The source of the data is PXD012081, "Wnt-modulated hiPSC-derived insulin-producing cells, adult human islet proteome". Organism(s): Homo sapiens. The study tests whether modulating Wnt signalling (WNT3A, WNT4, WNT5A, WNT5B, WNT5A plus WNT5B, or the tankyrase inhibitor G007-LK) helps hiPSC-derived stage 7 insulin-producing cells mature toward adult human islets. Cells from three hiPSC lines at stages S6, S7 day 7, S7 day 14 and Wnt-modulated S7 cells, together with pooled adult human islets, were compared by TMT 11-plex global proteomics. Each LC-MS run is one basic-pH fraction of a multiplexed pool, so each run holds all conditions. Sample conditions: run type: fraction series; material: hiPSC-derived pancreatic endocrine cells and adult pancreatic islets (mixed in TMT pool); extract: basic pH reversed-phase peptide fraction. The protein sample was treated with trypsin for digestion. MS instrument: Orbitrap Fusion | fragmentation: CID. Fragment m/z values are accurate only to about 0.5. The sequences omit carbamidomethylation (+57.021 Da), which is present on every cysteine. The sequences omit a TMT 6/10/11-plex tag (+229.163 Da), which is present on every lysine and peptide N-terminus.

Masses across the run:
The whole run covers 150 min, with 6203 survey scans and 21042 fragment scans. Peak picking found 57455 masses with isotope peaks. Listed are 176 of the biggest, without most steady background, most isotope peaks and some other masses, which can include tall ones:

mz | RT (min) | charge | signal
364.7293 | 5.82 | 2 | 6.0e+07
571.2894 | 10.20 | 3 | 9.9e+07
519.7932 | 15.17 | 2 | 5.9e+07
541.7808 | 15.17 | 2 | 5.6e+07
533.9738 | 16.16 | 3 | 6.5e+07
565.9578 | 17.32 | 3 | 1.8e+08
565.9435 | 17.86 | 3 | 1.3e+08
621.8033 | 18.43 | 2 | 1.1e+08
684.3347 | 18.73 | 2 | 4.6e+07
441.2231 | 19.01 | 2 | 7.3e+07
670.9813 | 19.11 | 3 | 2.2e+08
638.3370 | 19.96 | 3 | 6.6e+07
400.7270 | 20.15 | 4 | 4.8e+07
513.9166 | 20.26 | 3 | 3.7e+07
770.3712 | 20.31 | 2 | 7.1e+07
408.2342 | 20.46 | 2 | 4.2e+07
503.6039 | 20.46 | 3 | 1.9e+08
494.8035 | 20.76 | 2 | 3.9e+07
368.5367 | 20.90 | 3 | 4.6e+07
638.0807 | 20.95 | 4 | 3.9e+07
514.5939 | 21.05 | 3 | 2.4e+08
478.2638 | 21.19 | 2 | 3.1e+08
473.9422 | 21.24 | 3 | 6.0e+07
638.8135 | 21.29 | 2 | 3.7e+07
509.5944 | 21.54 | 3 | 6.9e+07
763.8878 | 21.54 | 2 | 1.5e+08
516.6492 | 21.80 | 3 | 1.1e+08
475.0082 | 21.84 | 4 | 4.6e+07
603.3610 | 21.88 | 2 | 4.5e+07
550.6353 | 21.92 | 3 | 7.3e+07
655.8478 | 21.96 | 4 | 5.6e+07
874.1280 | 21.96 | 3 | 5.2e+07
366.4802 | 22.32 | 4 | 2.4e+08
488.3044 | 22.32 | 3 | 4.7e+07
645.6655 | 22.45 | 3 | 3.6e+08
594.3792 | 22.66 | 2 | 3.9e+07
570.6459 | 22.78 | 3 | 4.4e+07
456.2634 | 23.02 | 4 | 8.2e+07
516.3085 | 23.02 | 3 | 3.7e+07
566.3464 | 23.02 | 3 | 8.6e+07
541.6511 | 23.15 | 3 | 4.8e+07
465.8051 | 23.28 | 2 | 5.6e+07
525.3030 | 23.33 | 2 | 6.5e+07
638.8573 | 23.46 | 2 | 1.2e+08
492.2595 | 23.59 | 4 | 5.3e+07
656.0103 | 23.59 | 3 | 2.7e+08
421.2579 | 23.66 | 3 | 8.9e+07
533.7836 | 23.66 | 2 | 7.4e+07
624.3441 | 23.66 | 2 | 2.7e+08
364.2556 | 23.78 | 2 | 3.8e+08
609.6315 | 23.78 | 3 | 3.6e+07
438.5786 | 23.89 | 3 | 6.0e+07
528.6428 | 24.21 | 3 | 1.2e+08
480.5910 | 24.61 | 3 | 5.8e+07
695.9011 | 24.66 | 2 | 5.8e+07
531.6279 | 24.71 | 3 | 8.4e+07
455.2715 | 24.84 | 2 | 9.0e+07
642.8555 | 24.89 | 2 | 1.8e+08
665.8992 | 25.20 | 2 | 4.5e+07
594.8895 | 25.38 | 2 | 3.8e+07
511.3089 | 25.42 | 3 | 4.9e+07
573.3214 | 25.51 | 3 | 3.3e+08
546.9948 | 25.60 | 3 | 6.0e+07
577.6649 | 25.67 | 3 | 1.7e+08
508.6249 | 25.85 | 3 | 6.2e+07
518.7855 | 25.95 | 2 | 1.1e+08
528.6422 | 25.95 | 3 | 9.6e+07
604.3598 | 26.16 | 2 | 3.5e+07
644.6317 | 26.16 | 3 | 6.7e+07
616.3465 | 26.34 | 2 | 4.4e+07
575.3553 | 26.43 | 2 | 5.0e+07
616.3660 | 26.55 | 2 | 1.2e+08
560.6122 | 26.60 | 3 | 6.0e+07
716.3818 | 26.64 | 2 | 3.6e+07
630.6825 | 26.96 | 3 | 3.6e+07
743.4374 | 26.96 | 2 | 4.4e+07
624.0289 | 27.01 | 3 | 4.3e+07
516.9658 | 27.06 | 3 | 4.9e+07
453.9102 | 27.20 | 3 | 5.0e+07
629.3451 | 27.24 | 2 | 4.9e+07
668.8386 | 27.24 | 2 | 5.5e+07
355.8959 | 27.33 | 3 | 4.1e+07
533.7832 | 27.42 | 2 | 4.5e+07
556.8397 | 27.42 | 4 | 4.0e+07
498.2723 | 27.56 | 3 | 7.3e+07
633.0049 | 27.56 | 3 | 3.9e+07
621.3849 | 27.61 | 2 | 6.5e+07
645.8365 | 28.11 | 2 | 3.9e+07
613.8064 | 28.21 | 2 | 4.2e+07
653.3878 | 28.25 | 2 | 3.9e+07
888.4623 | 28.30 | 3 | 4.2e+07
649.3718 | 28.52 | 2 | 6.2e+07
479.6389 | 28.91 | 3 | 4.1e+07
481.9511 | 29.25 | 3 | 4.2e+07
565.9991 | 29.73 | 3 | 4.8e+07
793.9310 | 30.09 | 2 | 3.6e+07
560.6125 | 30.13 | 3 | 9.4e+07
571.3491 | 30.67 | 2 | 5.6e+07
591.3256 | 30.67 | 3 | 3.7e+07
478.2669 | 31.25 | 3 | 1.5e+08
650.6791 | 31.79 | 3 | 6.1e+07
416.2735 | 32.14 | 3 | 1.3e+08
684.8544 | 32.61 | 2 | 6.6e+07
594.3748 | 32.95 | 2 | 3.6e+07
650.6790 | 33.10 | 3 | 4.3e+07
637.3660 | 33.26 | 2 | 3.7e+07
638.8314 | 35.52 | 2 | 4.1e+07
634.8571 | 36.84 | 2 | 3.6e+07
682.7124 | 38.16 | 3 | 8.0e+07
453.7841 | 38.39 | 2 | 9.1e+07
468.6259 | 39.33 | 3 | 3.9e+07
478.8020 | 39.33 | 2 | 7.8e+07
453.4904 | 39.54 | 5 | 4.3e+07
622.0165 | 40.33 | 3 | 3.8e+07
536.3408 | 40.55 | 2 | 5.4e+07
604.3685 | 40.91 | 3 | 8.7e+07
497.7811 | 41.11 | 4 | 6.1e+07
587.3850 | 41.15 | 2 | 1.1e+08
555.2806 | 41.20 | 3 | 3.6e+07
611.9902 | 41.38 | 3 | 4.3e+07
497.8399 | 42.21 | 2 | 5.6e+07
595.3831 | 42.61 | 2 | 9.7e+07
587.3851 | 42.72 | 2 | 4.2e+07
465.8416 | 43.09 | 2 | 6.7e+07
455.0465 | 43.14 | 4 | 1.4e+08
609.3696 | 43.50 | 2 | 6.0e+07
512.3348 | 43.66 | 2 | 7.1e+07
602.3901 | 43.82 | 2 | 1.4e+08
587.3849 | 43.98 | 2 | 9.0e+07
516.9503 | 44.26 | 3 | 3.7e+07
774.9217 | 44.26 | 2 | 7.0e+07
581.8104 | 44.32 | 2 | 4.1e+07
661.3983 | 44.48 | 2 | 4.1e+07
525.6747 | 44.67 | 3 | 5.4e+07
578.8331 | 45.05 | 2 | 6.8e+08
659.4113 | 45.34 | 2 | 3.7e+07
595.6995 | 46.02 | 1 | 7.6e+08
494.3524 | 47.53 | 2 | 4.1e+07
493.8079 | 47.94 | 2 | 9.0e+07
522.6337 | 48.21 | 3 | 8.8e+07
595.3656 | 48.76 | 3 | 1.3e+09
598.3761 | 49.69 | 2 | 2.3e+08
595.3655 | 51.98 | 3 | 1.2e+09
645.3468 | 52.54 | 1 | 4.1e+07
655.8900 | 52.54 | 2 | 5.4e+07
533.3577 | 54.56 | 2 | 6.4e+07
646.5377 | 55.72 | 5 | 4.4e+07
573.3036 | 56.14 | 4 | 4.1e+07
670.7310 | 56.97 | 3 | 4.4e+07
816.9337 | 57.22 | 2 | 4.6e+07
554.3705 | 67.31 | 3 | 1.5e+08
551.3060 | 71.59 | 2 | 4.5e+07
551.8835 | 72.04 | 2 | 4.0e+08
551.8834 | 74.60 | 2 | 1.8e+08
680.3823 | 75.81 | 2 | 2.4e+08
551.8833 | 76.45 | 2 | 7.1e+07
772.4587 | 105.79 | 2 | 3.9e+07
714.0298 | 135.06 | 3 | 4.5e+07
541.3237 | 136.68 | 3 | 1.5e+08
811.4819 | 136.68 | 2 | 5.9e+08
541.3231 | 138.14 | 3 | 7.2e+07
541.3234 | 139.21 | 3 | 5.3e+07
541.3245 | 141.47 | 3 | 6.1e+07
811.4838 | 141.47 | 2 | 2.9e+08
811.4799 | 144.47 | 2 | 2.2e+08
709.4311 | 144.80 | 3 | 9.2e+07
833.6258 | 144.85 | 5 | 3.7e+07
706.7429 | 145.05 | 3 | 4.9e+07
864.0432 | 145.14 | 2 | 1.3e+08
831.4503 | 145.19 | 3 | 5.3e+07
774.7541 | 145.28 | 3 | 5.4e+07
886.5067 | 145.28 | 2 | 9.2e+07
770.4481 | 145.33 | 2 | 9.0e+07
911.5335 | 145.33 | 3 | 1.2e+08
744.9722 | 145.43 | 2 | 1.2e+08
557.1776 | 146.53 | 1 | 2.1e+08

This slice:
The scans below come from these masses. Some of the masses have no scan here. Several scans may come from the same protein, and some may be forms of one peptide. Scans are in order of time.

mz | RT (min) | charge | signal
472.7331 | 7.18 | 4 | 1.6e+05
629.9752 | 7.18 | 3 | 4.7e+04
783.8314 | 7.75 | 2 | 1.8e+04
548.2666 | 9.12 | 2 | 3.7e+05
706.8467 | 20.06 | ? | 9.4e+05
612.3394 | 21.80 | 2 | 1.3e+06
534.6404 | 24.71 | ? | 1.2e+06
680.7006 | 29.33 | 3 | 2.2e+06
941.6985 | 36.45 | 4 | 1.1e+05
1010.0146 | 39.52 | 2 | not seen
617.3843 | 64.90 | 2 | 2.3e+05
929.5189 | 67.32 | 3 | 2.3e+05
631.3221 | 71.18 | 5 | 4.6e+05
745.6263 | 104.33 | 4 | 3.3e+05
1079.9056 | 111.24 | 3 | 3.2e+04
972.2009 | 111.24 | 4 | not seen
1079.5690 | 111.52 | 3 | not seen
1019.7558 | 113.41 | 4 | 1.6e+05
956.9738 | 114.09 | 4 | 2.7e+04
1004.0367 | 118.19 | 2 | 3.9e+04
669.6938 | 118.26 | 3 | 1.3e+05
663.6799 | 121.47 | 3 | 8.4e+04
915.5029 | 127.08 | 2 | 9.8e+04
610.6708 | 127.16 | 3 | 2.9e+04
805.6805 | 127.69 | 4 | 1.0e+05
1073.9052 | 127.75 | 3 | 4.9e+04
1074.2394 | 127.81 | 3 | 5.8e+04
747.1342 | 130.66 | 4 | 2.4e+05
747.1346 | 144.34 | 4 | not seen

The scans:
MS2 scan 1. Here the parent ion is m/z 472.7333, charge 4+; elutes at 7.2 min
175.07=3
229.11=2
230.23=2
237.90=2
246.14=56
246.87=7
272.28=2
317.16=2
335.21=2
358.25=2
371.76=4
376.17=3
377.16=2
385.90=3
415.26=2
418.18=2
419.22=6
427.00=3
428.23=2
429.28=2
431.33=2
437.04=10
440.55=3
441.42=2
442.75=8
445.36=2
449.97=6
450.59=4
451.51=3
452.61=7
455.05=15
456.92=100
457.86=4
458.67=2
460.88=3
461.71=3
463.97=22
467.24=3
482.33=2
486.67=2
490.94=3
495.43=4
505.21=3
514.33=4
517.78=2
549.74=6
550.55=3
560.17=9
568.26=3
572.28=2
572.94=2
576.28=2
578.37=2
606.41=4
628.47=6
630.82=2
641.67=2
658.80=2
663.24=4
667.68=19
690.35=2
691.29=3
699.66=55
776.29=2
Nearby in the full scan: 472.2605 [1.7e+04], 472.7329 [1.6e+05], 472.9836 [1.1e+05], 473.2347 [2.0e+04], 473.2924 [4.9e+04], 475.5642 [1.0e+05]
Peptide: M(ox)QQHEQALADCRR, 99%
What each peak is:
y1: 175.07
y3(2+): 246.14
y8(2+): 495.43
y9(2+): 560.17
y10(2+): 628.47
b10(2+): 699.66

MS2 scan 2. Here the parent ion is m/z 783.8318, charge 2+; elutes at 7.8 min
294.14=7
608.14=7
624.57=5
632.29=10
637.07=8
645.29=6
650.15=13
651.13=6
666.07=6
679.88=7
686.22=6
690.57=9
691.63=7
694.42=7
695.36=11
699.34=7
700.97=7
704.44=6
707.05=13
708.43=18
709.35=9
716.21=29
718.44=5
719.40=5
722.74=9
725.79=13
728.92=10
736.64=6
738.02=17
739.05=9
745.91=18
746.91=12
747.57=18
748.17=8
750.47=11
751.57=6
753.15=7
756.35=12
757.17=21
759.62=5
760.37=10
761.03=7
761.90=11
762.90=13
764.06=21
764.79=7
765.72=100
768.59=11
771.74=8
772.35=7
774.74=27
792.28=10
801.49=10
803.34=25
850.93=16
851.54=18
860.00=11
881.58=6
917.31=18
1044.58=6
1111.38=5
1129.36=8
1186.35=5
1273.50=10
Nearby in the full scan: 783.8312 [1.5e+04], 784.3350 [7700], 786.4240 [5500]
Peptide: QEGTASGGPDGSCD, 99%
What each peak is:
y2: 294.14
y6: 650.15
y7: 707.05
y8: 764.06
y9: 850.93
b4: 645.29
b5: 716.21
b6: 803.34
b8: 917.31
b10: 1129.36
b11: 1186.35
b12: 1273.50
b5-NH3: 699.34
b10-H2O: 1111.38
parent-H2O(2+): 774.74
y6 13C: 651.13

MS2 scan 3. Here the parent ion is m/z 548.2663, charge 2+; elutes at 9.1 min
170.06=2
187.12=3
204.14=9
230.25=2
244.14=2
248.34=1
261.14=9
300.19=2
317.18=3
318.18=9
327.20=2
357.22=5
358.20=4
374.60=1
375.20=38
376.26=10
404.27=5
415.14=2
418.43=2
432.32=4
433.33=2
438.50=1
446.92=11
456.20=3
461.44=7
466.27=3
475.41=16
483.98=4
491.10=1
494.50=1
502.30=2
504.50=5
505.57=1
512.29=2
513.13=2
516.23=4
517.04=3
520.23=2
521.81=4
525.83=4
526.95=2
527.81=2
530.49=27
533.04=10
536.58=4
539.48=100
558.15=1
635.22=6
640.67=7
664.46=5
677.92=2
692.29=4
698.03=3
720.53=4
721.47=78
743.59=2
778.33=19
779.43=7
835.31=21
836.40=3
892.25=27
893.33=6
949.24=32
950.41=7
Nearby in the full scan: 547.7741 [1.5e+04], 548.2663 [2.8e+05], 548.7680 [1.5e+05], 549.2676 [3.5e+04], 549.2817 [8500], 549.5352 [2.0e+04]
Peptide: SSGPYGGGGQ, 99%
What each peak is:
y2: 204.14
y3: 261.14
y4: 318.18
y5: 375.20
y7: 635.22
y8: 692.29
b1: 317.18
b2: 404.27
b3: 461.44
b5: 721.47
b6: 778.33
b7: 835.31
b8: 892.25
b9: 949.24
y2-NH3: 187.12
y4-H2O: 300.19
y5-H2O: 357.22
a4: 530.49
parent-H2O(2+): 539.48
b7 13C: 836.40
b8 13C: 893.33
b9 13C: 950.41

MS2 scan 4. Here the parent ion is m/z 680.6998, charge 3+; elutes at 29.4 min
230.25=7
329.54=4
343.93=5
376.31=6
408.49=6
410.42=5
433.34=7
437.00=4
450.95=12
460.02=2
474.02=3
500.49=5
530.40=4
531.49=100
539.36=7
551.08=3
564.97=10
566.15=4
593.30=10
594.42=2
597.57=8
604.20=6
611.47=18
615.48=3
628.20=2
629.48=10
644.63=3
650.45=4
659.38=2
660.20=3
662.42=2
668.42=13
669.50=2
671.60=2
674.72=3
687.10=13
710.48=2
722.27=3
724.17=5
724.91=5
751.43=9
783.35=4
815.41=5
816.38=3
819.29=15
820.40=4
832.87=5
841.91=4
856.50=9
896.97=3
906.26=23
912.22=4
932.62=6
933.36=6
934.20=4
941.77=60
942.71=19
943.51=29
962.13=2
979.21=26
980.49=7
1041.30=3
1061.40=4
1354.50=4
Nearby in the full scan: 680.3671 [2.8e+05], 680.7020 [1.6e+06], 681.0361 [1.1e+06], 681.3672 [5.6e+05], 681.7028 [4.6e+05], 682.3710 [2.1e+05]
Peptide: VKPYDCPECGK, 99%
What each peak is:
y1: 376.31
y2: 433.34
y3: 593.30
y4: 722.27
y5: 819.29
y5(2+): 410.42
y6: 979.21
y8(2+): 629.48
y9: 1354.50
y10(2+): 856.50
b3: 783.35
b5(2+): 531.49
b6(2+): 611.47
b10(2+): 832.87
b2-H2O: 668.42
y3 13C: 594.42
y5 13C: 820.40

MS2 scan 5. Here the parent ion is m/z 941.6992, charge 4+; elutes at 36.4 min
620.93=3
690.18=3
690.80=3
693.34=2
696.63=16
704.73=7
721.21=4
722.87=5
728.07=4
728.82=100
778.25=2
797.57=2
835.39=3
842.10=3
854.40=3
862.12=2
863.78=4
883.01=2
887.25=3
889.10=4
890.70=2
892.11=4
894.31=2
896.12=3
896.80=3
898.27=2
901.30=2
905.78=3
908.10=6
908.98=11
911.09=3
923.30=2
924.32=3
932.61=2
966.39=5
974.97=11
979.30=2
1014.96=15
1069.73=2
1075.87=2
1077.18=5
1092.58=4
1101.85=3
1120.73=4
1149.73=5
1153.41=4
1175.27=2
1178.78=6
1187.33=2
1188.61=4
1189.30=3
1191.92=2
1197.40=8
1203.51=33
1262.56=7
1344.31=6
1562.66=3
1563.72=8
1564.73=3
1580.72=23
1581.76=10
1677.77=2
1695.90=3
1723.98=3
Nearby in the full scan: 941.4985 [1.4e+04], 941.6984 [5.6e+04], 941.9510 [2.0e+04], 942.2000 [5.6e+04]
Against scan 3, the neutral mass is about 2668.25 Da heavier. The peaks in common include that scan's b5, b6 and b7.
Peptide: SSGPYGGGGQYFAKPRN(deam)QGGYGGSSSSSSYGSGR, 85%; else SSGPYGGGGQYFAKPRNQ(deam)GGYGGSSSSSSYGSGR, 5%
What each peak is, taking the likeliest candidate:
y9: 887.25
y13: 1175.27
y17: 1580.72
y20(2+): 974.97
y21(2+): 1153.41
y23(2+): 1262.56
y29(3+): 1014.96
b5: 721.21
b6: 778.25
b7: 835.39
b17(2+): 1092.58
b17(3+): 728.82
b33(3+): 1197.40
y17 13C: 1581.76

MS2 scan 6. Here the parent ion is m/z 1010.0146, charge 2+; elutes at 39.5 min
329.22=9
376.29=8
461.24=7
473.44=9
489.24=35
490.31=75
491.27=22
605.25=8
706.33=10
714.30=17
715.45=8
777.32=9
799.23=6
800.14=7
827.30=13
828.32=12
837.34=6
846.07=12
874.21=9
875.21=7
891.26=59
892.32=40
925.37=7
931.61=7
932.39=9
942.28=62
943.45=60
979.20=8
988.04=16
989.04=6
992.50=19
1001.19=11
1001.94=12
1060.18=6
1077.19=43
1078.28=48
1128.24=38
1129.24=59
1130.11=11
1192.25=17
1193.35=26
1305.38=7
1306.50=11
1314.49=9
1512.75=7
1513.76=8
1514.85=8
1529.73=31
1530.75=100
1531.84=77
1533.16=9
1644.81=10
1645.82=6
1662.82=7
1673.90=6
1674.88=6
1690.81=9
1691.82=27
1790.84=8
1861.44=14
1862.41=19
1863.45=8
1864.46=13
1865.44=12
Peptide: VCPQIDADNATDNK, 99%
What each peak is:
y1: 376.29
y2: 490.31
y3: 605.25
y4: 706.33
y5: 777.32
y6: 891.26
y8: 1077.19
y9: 1192.25
y10: 1305.38
y12: 1530.75
y13: 1690.81
y13(2+): 846.07
b1: 329.22
b2: 489.24
b4: 714.30
b5: 827.30
b6: 942.28
b8: 1128.24
b12: 1529.73
y6-NH3: 874.21
y8-NH3: 1060.18
y12-NH3: 1513.76
b6-NH3: 925.37
a2: 461.24
a5: 799.23
parent-H2O(2+): 1001.19
y2 13C: 491.27
b4 13C: 715.45
y6 13C: 892.32
y12-NH3 13C: 1514.85
y12 13C: 1531.84

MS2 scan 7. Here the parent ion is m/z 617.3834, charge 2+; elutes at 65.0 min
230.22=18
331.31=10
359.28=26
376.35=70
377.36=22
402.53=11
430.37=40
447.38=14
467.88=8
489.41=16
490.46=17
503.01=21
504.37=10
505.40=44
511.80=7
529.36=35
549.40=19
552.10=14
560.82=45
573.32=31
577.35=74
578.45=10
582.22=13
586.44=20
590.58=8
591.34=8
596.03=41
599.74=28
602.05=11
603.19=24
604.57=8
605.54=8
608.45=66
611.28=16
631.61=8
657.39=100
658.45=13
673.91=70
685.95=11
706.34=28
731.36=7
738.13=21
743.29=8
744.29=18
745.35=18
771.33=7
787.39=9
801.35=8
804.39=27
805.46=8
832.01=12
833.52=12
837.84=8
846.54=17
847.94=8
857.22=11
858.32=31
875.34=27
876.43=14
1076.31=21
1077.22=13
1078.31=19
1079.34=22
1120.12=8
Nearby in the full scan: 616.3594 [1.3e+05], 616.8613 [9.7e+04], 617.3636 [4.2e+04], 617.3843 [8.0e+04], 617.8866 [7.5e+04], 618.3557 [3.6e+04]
Peptide: EAFPLAK, 99%
What each peak is:
y1: 376.35
y2: 447.38
y4: 657.39
y5: 804.39
y6: 875.34
b1: 359.28
b2: 430.37
b3: 577.35
b5: 787.39
b6: 858.32
a1: 331.31
a3: 549.40
parent-H2O(2+): 608.45
y1 13C: 377.36
b3 13C: 578.45
y4 13C: 658.45
y5 13C: 805.46
y6 13C: 876.43

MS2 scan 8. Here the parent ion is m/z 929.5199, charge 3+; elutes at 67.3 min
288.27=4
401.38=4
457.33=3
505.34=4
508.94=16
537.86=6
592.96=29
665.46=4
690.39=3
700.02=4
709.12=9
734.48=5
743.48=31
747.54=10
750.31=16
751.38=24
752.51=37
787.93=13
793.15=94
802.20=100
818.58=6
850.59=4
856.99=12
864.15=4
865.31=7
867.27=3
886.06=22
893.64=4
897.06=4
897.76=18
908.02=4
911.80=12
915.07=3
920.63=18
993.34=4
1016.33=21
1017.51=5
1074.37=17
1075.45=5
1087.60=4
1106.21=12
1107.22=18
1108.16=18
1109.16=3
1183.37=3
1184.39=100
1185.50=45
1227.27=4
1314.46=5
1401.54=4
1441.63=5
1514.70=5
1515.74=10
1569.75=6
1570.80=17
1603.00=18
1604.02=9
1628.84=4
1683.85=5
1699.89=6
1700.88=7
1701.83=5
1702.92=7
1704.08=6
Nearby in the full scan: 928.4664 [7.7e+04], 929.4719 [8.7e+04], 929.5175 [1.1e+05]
Peptide: VKDMAAPGTSSVPAPTAGNAEK, 99%
What each peak is:
y4: 690.39
y8: 1016.33
y8(2+): 508.94
y9: 1087.60
y10: 1184.39
y10(2+): 592.96
y16(2+): 856.99
y19(2+): 993.34
b6: 1074.37
b6(2+): 537.86
b9(2+): 665.46
b10(2+): 709.12
b11(2+): 752.51
b12(2+): 802.20
b13: 1699.89
b13(2+): 850.59
b14(2+): 886.06
b19(2+): 1106.21
b11-H2O(2+): 743.48
b12-H2O(2+) or b12-NH3(2+): 793.15
y8 13C: 1017.51
b6 13C: 1075.45
y10 13C: 1185.50
b13 13C: 1700.88

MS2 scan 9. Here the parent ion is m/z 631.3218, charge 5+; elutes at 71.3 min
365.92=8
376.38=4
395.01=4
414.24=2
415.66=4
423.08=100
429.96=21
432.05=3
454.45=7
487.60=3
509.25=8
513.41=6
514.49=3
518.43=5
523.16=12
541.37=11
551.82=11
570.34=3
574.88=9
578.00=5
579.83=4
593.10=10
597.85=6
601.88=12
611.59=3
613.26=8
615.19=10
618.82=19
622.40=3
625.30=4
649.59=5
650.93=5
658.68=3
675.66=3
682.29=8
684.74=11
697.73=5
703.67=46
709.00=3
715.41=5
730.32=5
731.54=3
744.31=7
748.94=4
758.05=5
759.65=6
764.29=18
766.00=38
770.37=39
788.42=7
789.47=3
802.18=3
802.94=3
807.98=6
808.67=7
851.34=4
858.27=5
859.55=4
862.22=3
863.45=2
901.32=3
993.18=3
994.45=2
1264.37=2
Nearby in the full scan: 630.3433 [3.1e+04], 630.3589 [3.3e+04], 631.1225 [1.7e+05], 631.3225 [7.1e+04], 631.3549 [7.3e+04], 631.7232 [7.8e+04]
Peptide: SHFEQWGTLTDCVVM(ox)RDPNTKR as its M+1 isotope, 50%; else SHFEQWGTLTDCVVM(ox)RDPN(deam)TKR, 30%
What each peak is, taking the likeliest candidate:
y5(2+): 423.08
y11(3+): 541.37
y13(3+): 613.26
y15(3+): 684.74
y16(3+): 703.67
b2: 454.45
b4: 730.32
b5(2+): 429.96
b6(2+): 523.16
b8(2+): 601.88
b17(3+): 770.37

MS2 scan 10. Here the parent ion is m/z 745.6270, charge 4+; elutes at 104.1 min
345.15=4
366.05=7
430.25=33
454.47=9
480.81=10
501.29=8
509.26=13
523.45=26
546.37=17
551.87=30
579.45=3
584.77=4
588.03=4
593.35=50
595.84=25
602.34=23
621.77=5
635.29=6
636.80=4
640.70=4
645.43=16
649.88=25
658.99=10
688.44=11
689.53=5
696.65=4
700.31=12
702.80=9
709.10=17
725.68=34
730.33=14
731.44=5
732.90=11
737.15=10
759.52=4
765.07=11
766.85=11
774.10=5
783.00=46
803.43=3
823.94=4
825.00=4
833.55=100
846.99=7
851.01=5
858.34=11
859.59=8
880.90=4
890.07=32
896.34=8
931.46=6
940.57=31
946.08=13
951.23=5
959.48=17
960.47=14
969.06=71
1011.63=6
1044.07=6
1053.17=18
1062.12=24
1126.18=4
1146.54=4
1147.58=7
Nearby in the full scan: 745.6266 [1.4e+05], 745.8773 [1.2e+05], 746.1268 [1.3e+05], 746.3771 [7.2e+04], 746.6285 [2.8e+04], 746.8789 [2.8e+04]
Peptide: SHFEQWGTLTDCVVMRDPNTK, 99%
What each peak is:
y4: 688.44
y5: 803.43
y6: 959.48
y13(3+): 593.35
b4: 730.33
b5: 858.34
b10(2+): 709.10
b11(2+): 766.85
b13(2+): 896.34
b17(2+): 1146.54
y4 13C: 689.53
b4 13C: 731.44

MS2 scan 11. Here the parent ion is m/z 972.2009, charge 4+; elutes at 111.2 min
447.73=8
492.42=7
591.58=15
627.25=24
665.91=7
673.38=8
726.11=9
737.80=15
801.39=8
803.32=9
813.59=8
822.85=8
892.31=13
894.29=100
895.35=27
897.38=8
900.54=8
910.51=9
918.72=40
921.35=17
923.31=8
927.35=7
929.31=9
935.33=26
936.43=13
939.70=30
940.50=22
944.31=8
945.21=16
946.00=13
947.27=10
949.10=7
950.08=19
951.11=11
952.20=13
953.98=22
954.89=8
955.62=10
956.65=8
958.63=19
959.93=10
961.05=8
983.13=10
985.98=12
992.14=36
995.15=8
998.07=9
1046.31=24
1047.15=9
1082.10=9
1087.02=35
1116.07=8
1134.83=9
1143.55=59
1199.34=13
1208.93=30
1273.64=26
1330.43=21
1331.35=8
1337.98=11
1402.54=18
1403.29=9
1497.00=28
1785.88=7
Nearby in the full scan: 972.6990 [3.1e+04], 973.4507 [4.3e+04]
Peptide: LM(ox)YDNTSEMPGKEDSIMEEESTPAVSDYSR, 95%; else LMYDNTSEM(ox)PGKEDSIMEEESTPAVSDYSR, 5%
What each peak is, taking the likeliest candidate:
y5: 627.25
y6: 726.11
y8: 894.29
y8(2+): 447.73
y9: 995.15
y16(2+): 900.54
y17(2+): 958.63
y23(3+): 939.70
b8: 1199.34
b9: 1330.43
b9(2+): 665.91
b12(2+): 921.35
b13(2+): 985.98
b15(2+): 1087.02
b16(2+): 1143.55
b17(2+): 1208.93
b18(2+): 1273.64
b19(2+): 1337.98
b20(2+): 1402.54
b22(2+): 1497.00
y8 13C: 895.35
b9 13C: 1331.35

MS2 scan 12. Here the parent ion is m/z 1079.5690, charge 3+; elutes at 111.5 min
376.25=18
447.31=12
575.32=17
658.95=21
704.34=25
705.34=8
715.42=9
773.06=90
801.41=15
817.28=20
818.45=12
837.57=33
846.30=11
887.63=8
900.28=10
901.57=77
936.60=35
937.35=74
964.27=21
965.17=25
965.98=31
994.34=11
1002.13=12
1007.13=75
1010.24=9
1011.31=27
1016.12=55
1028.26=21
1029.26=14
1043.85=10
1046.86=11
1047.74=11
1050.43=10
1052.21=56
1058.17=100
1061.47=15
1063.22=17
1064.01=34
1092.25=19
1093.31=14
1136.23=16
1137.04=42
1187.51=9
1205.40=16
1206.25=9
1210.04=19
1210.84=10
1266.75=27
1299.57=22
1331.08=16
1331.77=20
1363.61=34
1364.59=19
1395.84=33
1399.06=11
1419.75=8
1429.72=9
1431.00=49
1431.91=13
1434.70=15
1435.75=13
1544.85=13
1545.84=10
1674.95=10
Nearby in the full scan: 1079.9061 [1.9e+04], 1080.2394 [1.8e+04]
Peptide: VKDQEEELDEQAGTIQM(ox)LEQAK as its M+1 isotope, 75%; else VKDQEEELDEQAGTIQ(deam)M(ox)LEQAK, 10%; else VKDQEEELDEQ(deam)AGTIQM(ox)LEQAK, 10%
What each peak is, taking the likeliest candidate:
y1: 376.25
y2: 447.31
y3: 575.32
y4: 704.34
y5: 817.28
y6: 964.27
y7: 1092.25
y8: 1205.40
y10: 1363.61
y11: 1434.70
y13(2+): 846.30
b3: 801.41
b6: 1187.51
b7(2+): 658.95
b8: 1429.72
b8(2+): 715.42
b11(2+): 901.57
b12(2+): 937.35
b13(2+): 965.98
b14(2+): 1016.12
b16(2+): 1137.04
b17(2+): 1210.04
b19(2+): 1331.08
b21(2+): 1431.00
b7-NH3: 1299.57
y4 13C: 705.34
y5 13C: 818.45
y7 13C: 1093.31
y8 13C: 1206.25
y10 13C: 1364.59
y11 13C: 1435.75

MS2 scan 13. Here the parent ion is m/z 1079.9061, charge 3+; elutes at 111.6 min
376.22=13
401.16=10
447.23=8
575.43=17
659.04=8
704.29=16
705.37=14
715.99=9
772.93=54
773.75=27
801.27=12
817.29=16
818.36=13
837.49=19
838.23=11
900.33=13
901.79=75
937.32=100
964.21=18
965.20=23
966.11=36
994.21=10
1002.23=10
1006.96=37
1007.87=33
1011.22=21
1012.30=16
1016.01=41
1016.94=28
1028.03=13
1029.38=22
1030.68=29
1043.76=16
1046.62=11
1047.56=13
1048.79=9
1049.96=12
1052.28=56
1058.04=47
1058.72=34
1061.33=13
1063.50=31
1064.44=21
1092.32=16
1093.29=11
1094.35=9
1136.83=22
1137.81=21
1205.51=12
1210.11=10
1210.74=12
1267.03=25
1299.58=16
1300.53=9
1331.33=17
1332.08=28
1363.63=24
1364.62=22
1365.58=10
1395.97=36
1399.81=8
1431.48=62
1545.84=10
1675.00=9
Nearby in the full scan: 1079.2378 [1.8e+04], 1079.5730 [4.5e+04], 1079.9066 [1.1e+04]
Peptide: VKDQEEELDEQAGTIQM(ox)LEQAK as its M+2 isotope, 80%; else VKDQEEELDEQ(deam)AGTIQM(ox)LEQAK as its M+1 isotope, 10%; else VKDQ(deam)EEELDEQAGTIQM(ox)LEQAK as its M+1 isotope, 5%
What each peak is, taking the likeliest candidate:
y1: 376.22
y2: 447.23
y3: 575.43
y4: 704.29
y5: 817.29
y8: 1205.51
y10: 1363.63
b5: 1058.72
b7(2+): 659.04
b9(2+): 772.93
b11(2+): 901.79
b12(2+): 937.32
b14(2+): 1016.01
b16(2+): 1136.83
b17(2+): 1210.11
b19(2+): 1331.33
y12-NH3: 1545.84
b14-H2O(2+): 1006.96
b15-H2O(2+): 1063.50
b10(2+) or y13-H2O(2+): 837.49
y10 13C: 1364.62

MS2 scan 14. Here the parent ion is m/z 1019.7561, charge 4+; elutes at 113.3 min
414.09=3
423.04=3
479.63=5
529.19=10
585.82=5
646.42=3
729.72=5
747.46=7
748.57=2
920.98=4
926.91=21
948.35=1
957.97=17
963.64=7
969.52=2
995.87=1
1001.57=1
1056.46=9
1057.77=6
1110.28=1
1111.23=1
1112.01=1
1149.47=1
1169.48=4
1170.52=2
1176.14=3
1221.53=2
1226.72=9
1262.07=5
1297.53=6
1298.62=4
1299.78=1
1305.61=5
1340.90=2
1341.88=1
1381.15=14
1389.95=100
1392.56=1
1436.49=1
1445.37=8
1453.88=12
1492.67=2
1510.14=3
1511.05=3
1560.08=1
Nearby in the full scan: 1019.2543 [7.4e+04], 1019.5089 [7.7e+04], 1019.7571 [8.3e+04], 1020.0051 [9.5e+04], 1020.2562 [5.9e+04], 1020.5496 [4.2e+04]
Peptide: EATDSETNSEVSVSSSYLEPLDLTHIHFN(deam)QHK as its M+2 isotope, 25%; else EATDSETN(deam)SEVSVSSSYLEPLDLTHIHFNQHK as its M+2 isotope, 15%; else EATDSETNSEVSVSSSYLEPLDLTHIHFNQHK as its M+3 isotope, 5%; else EATDSETNSEVSVSSSYLEPLDLTHIHFNQ(deam)HK as its M+2 isotope, 5%
What each peak is, taking the likeliest candidate:
b4: 646.42
b7: 963.64

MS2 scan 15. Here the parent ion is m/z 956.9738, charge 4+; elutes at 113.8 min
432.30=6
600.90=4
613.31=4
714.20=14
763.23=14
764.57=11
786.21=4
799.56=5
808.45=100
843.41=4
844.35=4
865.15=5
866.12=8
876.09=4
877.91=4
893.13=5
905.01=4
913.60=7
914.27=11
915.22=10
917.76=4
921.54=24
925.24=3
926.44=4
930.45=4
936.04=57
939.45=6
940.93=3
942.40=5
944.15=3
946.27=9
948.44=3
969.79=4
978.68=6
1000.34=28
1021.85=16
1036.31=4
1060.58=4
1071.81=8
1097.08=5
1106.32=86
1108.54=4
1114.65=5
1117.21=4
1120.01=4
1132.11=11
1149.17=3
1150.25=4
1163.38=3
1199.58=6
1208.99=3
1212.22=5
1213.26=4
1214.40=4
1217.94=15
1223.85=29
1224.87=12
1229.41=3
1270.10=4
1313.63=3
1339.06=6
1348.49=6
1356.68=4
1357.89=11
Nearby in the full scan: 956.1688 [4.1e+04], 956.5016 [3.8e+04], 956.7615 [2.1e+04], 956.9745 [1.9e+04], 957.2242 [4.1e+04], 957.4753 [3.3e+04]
Peptide: SDSEDICLFTKDEPN(deam)STPEKTEQFYR, 70%; else SDSEDICLFTKDEPNSTPEKTEQFYR as its M+1 isotope, 5%; else SDSEDICLFTKDEPNSTPEKTEQ(deam)FYR, 5%
What each peak is, taking the likeliest candidate:
y4: 613.31
y6: 843.41
y9(2+): 714.20
y10(2+): 764.57
y13(2+): 914.27
y14(2+): 978.68
y21(3+): 1021.85
y24(3+): 1132.11
b2: 432.30
b5: 763.23
b13(2+): 1000.34
b15(2+): 1106.32
b25(3+): 1217.94

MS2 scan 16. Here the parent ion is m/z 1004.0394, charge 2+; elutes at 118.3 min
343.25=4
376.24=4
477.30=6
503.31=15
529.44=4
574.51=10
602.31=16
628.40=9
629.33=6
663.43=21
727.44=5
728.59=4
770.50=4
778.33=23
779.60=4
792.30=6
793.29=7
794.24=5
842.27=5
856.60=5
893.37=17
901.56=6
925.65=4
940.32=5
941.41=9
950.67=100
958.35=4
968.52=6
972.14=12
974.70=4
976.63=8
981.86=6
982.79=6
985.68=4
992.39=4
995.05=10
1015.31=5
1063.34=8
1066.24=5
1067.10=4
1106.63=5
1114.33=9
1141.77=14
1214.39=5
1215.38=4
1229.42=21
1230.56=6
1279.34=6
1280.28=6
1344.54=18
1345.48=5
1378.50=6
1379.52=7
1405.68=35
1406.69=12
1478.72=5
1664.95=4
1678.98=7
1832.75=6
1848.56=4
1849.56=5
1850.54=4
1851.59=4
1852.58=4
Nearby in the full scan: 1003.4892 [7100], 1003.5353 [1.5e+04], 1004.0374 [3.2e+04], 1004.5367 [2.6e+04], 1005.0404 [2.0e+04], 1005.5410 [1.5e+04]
Peptide: LCVPAMNVN(deam)DSVTK, 99%
What each peak is:
y1: 376.24
y2: 477.30
y4: 663.43
y5: 778.33
y6: 893.37
y7: 992.39
y8: 1106.63
y11: 1405.68
y13: 1664.95
b1: 343.25
b2: 503.31
b3: 602.31
b5: 770.50
b6: 901.56
b7: 1015.31
b8: 1114.33
b9: 1229.42
b10: 1344.54
a3: 574.51
parent-H2O(2+): 995.05
b9 13C: 1230.56
b10 13C: 1345.48
y11 13C: 1406.69

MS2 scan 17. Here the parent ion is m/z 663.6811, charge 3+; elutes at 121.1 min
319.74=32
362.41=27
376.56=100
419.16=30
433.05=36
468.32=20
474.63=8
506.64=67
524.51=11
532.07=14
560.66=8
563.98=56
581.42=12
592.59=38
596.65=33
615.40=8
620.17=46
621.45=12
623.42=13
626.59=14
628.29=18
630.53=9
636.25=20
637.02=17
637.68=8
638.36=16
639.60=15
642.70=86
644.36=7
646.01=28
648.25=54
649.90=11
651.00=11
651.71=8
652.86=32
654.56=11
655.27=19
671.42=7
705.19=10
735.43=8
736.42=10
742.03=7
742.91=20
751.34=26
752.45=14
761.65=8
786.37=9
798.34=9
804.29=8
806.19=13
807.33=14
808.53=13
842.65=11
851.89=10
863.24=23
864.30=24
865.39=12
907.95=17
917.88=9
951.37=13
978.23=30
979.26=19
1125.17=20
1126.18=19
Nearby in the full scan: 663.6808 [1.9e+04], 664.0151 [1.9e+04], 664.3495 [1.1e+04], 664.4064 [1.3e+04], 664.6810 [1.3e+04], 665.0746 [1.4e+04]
Peptide: THLGLIM(ox)DGWNSMIR, 99%
What each peak is:
y3: 419.16
y5: 620.17
y6: 806.19
y7: 863.24
y8: 978.23
y9: 1125.17
y12(2+): 705.19
y13(2+): 761.65
b2: 468.32
b4: 638.36
b4(2+): 319.74
b5: 751.34
b5(2+): 376.56
b6: 864.30
b6(2+): 433.05
b7(2+): 506.64
b8(2+): 563.98
b9(2+): 592.59
b14(2+): 907.95
b5 13C: 752.45
b6 13C: 865.39
y8 13C: 979.26

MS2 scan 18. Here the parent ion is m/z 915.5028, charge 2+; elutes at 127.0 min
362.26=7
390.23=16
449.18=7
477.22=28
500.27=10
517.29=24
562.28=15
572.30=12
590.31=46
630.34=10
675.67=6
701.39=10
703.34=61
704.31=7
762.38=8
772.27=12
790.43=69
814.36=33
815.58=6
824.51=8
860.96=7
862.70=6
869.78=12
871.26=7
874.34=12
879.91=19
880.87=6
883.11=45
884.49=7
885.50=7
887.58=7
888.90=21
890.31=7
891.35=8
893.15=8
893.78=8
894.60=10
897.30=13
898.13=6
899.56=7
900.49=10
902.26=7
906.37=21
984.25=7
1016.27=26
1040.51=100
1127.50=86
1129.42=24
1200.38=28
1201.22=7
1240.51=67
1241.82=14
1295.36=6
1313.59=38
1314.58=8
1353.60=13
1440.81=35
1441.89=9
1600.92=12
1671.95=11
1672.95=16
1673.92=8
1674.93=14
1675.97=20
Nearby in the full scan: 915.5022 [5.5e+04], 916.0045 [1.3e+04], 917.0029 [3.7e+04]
Peptide: CSILSPELALPTGSR, 99%
What each peak is:
y5: 517.29
y6: 630.34
y7: 701.39
y8: 814.36
y10: 1040.51
y11: 1127.50
y12: 1240.51
y13: 1353.60
y14: 1440.81
b1: 390.23
b2: 477.22
b3: 590.31
b4: 703.34
b5: 790.43
b6: 887.58
b7: 1016.27
b8: 1129.42
b9: 1200.38
b10: 1313.59
y5-NH3: 500.27
b3-H2O: 572.30
b5-H2O: 772.27
a1: 362.26
a2: 449.18
a3: 562.28
a5: 762.38
parent-H2O(2+): 906.37
b4 13C: 704.31
b9 13C: 1201.22
b10 13C: 1314.58
y14 13C: 1441.89

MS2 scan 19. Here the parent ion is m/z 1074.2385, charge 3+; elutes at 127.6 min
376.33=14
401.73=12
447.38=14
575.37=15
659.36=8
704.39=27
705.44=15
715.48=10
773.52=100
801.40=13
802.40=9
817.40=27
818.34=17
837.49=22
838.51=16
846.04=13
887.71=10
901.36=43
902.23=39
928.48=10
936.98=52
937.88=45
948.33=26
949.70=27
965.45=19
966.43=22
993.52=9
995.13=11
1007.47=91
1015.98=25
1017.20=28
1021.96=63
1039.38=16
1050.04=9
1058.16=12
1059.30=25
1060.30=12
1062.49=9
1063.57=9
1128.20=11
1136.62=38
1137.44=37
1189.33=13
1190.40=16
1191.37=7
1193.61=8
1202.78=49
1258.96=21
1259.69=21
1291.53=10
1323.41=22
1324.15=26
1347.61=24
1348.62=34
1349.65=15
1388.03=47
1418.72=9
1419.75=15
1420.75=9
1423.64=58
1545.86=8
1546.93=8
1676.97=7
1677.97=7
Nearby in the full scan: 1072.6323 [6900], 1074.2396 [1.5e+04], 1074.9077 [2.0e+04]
Peptide: VKDQEEELDEQAGTIQ(deam)MLEQAK, 60%; else VKDQEEELDEQAGTIQMLEQAK as its M+1 isotope, 25%
What each peak is, taking the likeliest candidate:
y1: 376.33
y2: 447.38
y3: 575.37
y4: 704.39
y5: 817.40
y6: 948.33
y8: 1190.40
y9: 1291.53
y10: 1348.62
y11: 1419.75
y13: 1676.97
b3: 801.40
b8(2+): 715.48
b10(2+): 837.49
b11(2+): 901.36
b12(2+): 936.98
b13(2+): 965.45
b14(2+): 1015.98
b17(2+): 1202.78
b19(2+): 1324.15
b20(2+): 1388.03
b21(2+): 1423.64
b16-H2O(2+): 1128.20
b17-H2O(2+): 1193.61
a3: 773.52
b14-H2O(2+) or b14-NH3(2+): 1007.47
b18(2+) or y20-H2O(2+): 1258.96
y4 13C: 705.44
y5 13C: 818.34
y8 13C: 1191.37
y10 13C: 1349.65
y11 13C: 1420.75
y13 13C: 1677.97

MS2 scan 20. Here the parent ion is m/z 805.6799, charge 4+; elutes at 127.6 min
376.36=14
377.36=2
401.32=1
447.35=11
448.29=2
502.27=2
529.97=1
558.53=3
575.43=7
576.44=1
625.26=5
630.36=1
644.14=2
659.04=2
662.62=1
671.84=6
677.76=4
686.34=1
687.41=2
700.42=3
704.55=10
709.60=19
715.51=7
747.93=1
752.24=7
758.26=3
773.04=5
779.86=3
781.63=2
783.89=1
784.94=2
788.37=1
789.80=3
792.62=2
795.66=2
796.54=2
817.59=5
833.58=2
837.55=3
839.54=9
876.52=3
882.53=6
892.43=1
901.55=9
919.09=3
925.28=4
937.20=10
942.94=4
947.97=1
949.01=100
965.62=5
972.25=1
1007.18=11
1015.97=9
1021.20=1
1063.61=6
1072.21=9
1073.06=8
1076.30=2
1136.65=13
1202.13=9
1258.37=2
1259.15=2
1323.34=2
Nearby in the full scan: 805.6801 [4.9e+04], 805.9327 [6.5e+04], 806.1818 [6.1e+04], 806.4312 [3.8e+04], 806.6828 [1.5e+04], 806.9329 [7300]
Peptide: VKDQEEELDEQAGTIQMLEQAK, 99%
What each peak is:
y1: 376.36
y2: 447.35
y3: 575.43
y4: 704.55
y5: 817.59
b8(2+): 715.51
b9(2+): 773.04
b10(2+): 837.55
b11(2+): 901.55
b12(2+): 937.20
b13(2+): 965.62
b14(2+): 1015.97
b16(2+): 1136.65
b17(2+): 1202.13
b19(2+): 1323.34
b21(3+): 949.01
b14-H2O(2+): 1007.18
b15-H2O(2+): 1063.61
y1 13C: 377.36
y2 13C: 448.29
y3 13C: 576.44

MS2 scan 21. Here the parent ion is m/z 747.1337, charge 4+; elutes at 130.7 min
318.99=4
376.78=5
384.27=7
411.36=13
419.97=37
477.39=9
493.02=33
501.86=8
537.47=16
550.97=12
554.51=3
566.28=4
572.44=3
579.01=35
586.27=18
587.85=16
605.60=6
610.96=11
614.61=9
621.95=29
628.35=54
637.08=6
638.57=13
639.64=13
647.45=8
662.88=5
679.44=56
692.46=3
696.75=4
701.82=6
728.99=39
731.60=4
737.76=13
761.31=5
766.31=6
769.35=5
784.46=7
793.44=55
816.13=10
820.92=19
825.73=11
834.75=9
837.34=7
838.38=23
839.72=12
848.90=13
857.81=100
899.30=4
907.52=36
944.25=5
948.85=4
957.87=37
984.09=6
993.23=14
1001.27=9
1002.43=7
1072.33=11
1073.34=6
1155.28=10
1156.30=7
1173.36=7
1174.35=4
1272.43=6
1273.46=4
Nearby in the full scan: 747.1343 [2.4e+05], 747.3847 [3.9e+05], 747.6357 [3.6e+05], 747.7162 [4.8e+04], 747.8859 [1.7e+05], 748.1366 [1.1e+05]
Peptide: unassigned

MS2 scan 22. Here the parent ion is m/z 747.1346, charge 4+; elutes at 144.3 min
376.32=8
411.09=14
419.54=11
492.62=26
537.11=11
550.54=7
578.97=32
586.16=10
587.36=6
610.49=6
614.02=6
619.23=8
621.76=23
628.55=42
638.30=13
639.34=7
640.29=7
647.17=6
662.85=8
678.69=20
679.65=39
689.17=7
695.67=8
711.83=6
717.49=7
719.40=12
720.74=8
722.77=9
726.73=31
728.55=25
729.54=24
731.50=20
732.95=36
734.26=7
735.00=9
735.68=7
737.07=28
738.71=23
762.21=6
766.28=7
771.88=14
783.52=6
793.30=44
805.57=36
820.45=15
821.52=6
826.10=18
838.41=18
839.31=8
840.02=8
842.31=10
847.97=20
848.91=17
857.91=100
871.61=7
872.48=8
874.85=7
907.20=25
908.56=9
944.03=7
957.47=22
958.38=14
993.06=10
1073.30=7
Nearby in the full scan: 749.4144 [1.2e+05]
Peptide: GFGFVTYATVEEVDAAM(ox)N(deam)ARPHK, 90%
What each peak is:
y1: 376.32
y7(2+): 550.54
y11(2+): 728.55
y12(2+): 793.30
y13(2+): 857.91
y14(2+): 907.20
y15(2+): 957.47
y16(2+): 993.06
b4: 638.30
b6: 838.41
b15(2+): 908.56
b16(2+): 944.03
b5-H2O or y11-H2O(2+): 719.40
b6-H2O or y5-NH3: 820.45
b4 13C: 639.34
b6 13C: 839.31

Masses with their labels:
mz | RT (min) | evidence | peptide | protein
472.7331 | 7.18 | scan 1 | M(ox)QQHEQALADCRR | STUB1
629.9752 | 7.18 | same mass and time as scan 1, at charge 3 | M(ox)QQHEQALADCRR | STUB1
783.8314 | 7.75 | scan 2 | QEGTASGGPDGSCD | VAC14
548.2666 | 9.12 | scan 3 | SSGPYGGGGQ | HNRNPA1 (or a close relative)
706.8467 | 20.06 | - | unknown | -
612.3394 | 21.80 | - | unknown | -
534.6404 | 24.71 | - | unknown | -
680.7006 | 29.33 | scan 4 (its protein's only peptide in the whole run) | VKPYDCPECGK | ZNF460 (rests on one peptide)
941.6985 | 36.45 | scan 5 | SSGPYGGGGQYFAKPRN(deam)QGGYGGSSSSSSYGSGR (site uncertain) | HNRNPA1
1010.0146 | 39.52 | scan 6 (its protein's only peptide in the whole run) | VCPQIDADNATDNK | KIF21A (rests on one peptide)
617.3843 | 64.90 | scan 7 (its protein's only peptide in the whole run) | EAFPLAK | RFX5 (rests on one peptide)
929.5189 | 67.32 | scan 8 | VKDMAAPGTSSVPAPTAGNAEK | DDX46
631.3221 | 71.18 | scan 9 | SHFEQWGTLTDCVVM(ox)RDPNTKR as its M+1 isotope (uncertain) | HNRNPA1 (or a close relative), if the peptide is right
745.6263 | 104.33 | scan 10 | SHFEQWGTLTDCVVMRDPNTK | HNRNPA1 (or a close relative)
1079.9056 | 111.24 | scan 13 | VKDQEEELDEQAGTIQM(ox)LEQAK as its M+2 isotope (uncertain) | MYO18A
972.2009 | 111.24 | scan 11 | LM(ox)YDNTSEMPGKEDSIMEEESTPAVSDYSR (site uncertain) | UBR1
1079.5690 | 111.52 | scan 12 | VKDQEEELDEQAGTIQM(ox)LEQAK as its M+1 isotope (uncertain) | MYO18A
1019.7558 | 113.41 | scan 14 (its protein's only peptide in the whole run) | EATDSETNSEVSVSSSYLEPLDLTHIHFN(deam)QHK as its M+2 isotope (only a guess) | WDCP, if the peptide is right (rests on one peptide)
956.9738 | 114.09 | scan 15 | SDSEDICLFTKDEPN(deam)STPEKTEQFYR (modification uncertain) | RSL1D1
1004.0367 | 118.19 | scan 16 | LCVPAMNVN(deam)DSVTK | AHCYL1 (or a close relative)
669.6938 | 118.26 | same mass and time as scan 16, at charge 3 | LCVPAMNVN(deam)DSVTK | AHCYL1 (or a close relative)
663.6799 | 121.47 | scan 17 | THLGLIM(ox)DGWNSMIR | SACM1L
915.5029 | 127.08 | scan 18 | CSILSPELALPTGSR | MYCBP2
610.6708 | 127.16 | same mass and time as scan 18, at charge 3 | CSILSPELALPTGSR | MYCBP2
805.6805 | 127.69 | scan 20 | VKDQEEELDEQAGTIQMLEQAK | MYO18A
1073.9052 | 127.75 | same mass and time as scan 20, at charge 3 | VKDQEEELDEQAGTIQMLEQAK | MYO18A
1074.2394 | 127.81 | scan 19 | VKDQEEELDEQAGTIQ(deam)MLEQAK (modification uncertain) | MYO18A
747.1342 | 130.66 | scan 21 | unknown | -
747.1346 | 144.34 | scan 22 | GFGFVTYATVEEVDAAM(ox)N(deam)ARPHK | HNRNPA1 (or a close relative)

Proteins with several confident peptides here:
- Scans 3, 5, 10 and 22: 4 peptides of Heterogeneous nuclear ribonucleoprotein A1 (HNRNPA1, P09651). These scans cover residues 32-52, 56-78 and 337-370 of its 372 residues. 3 of the peptides could also come from a close relative. Scan 9 may belong here too.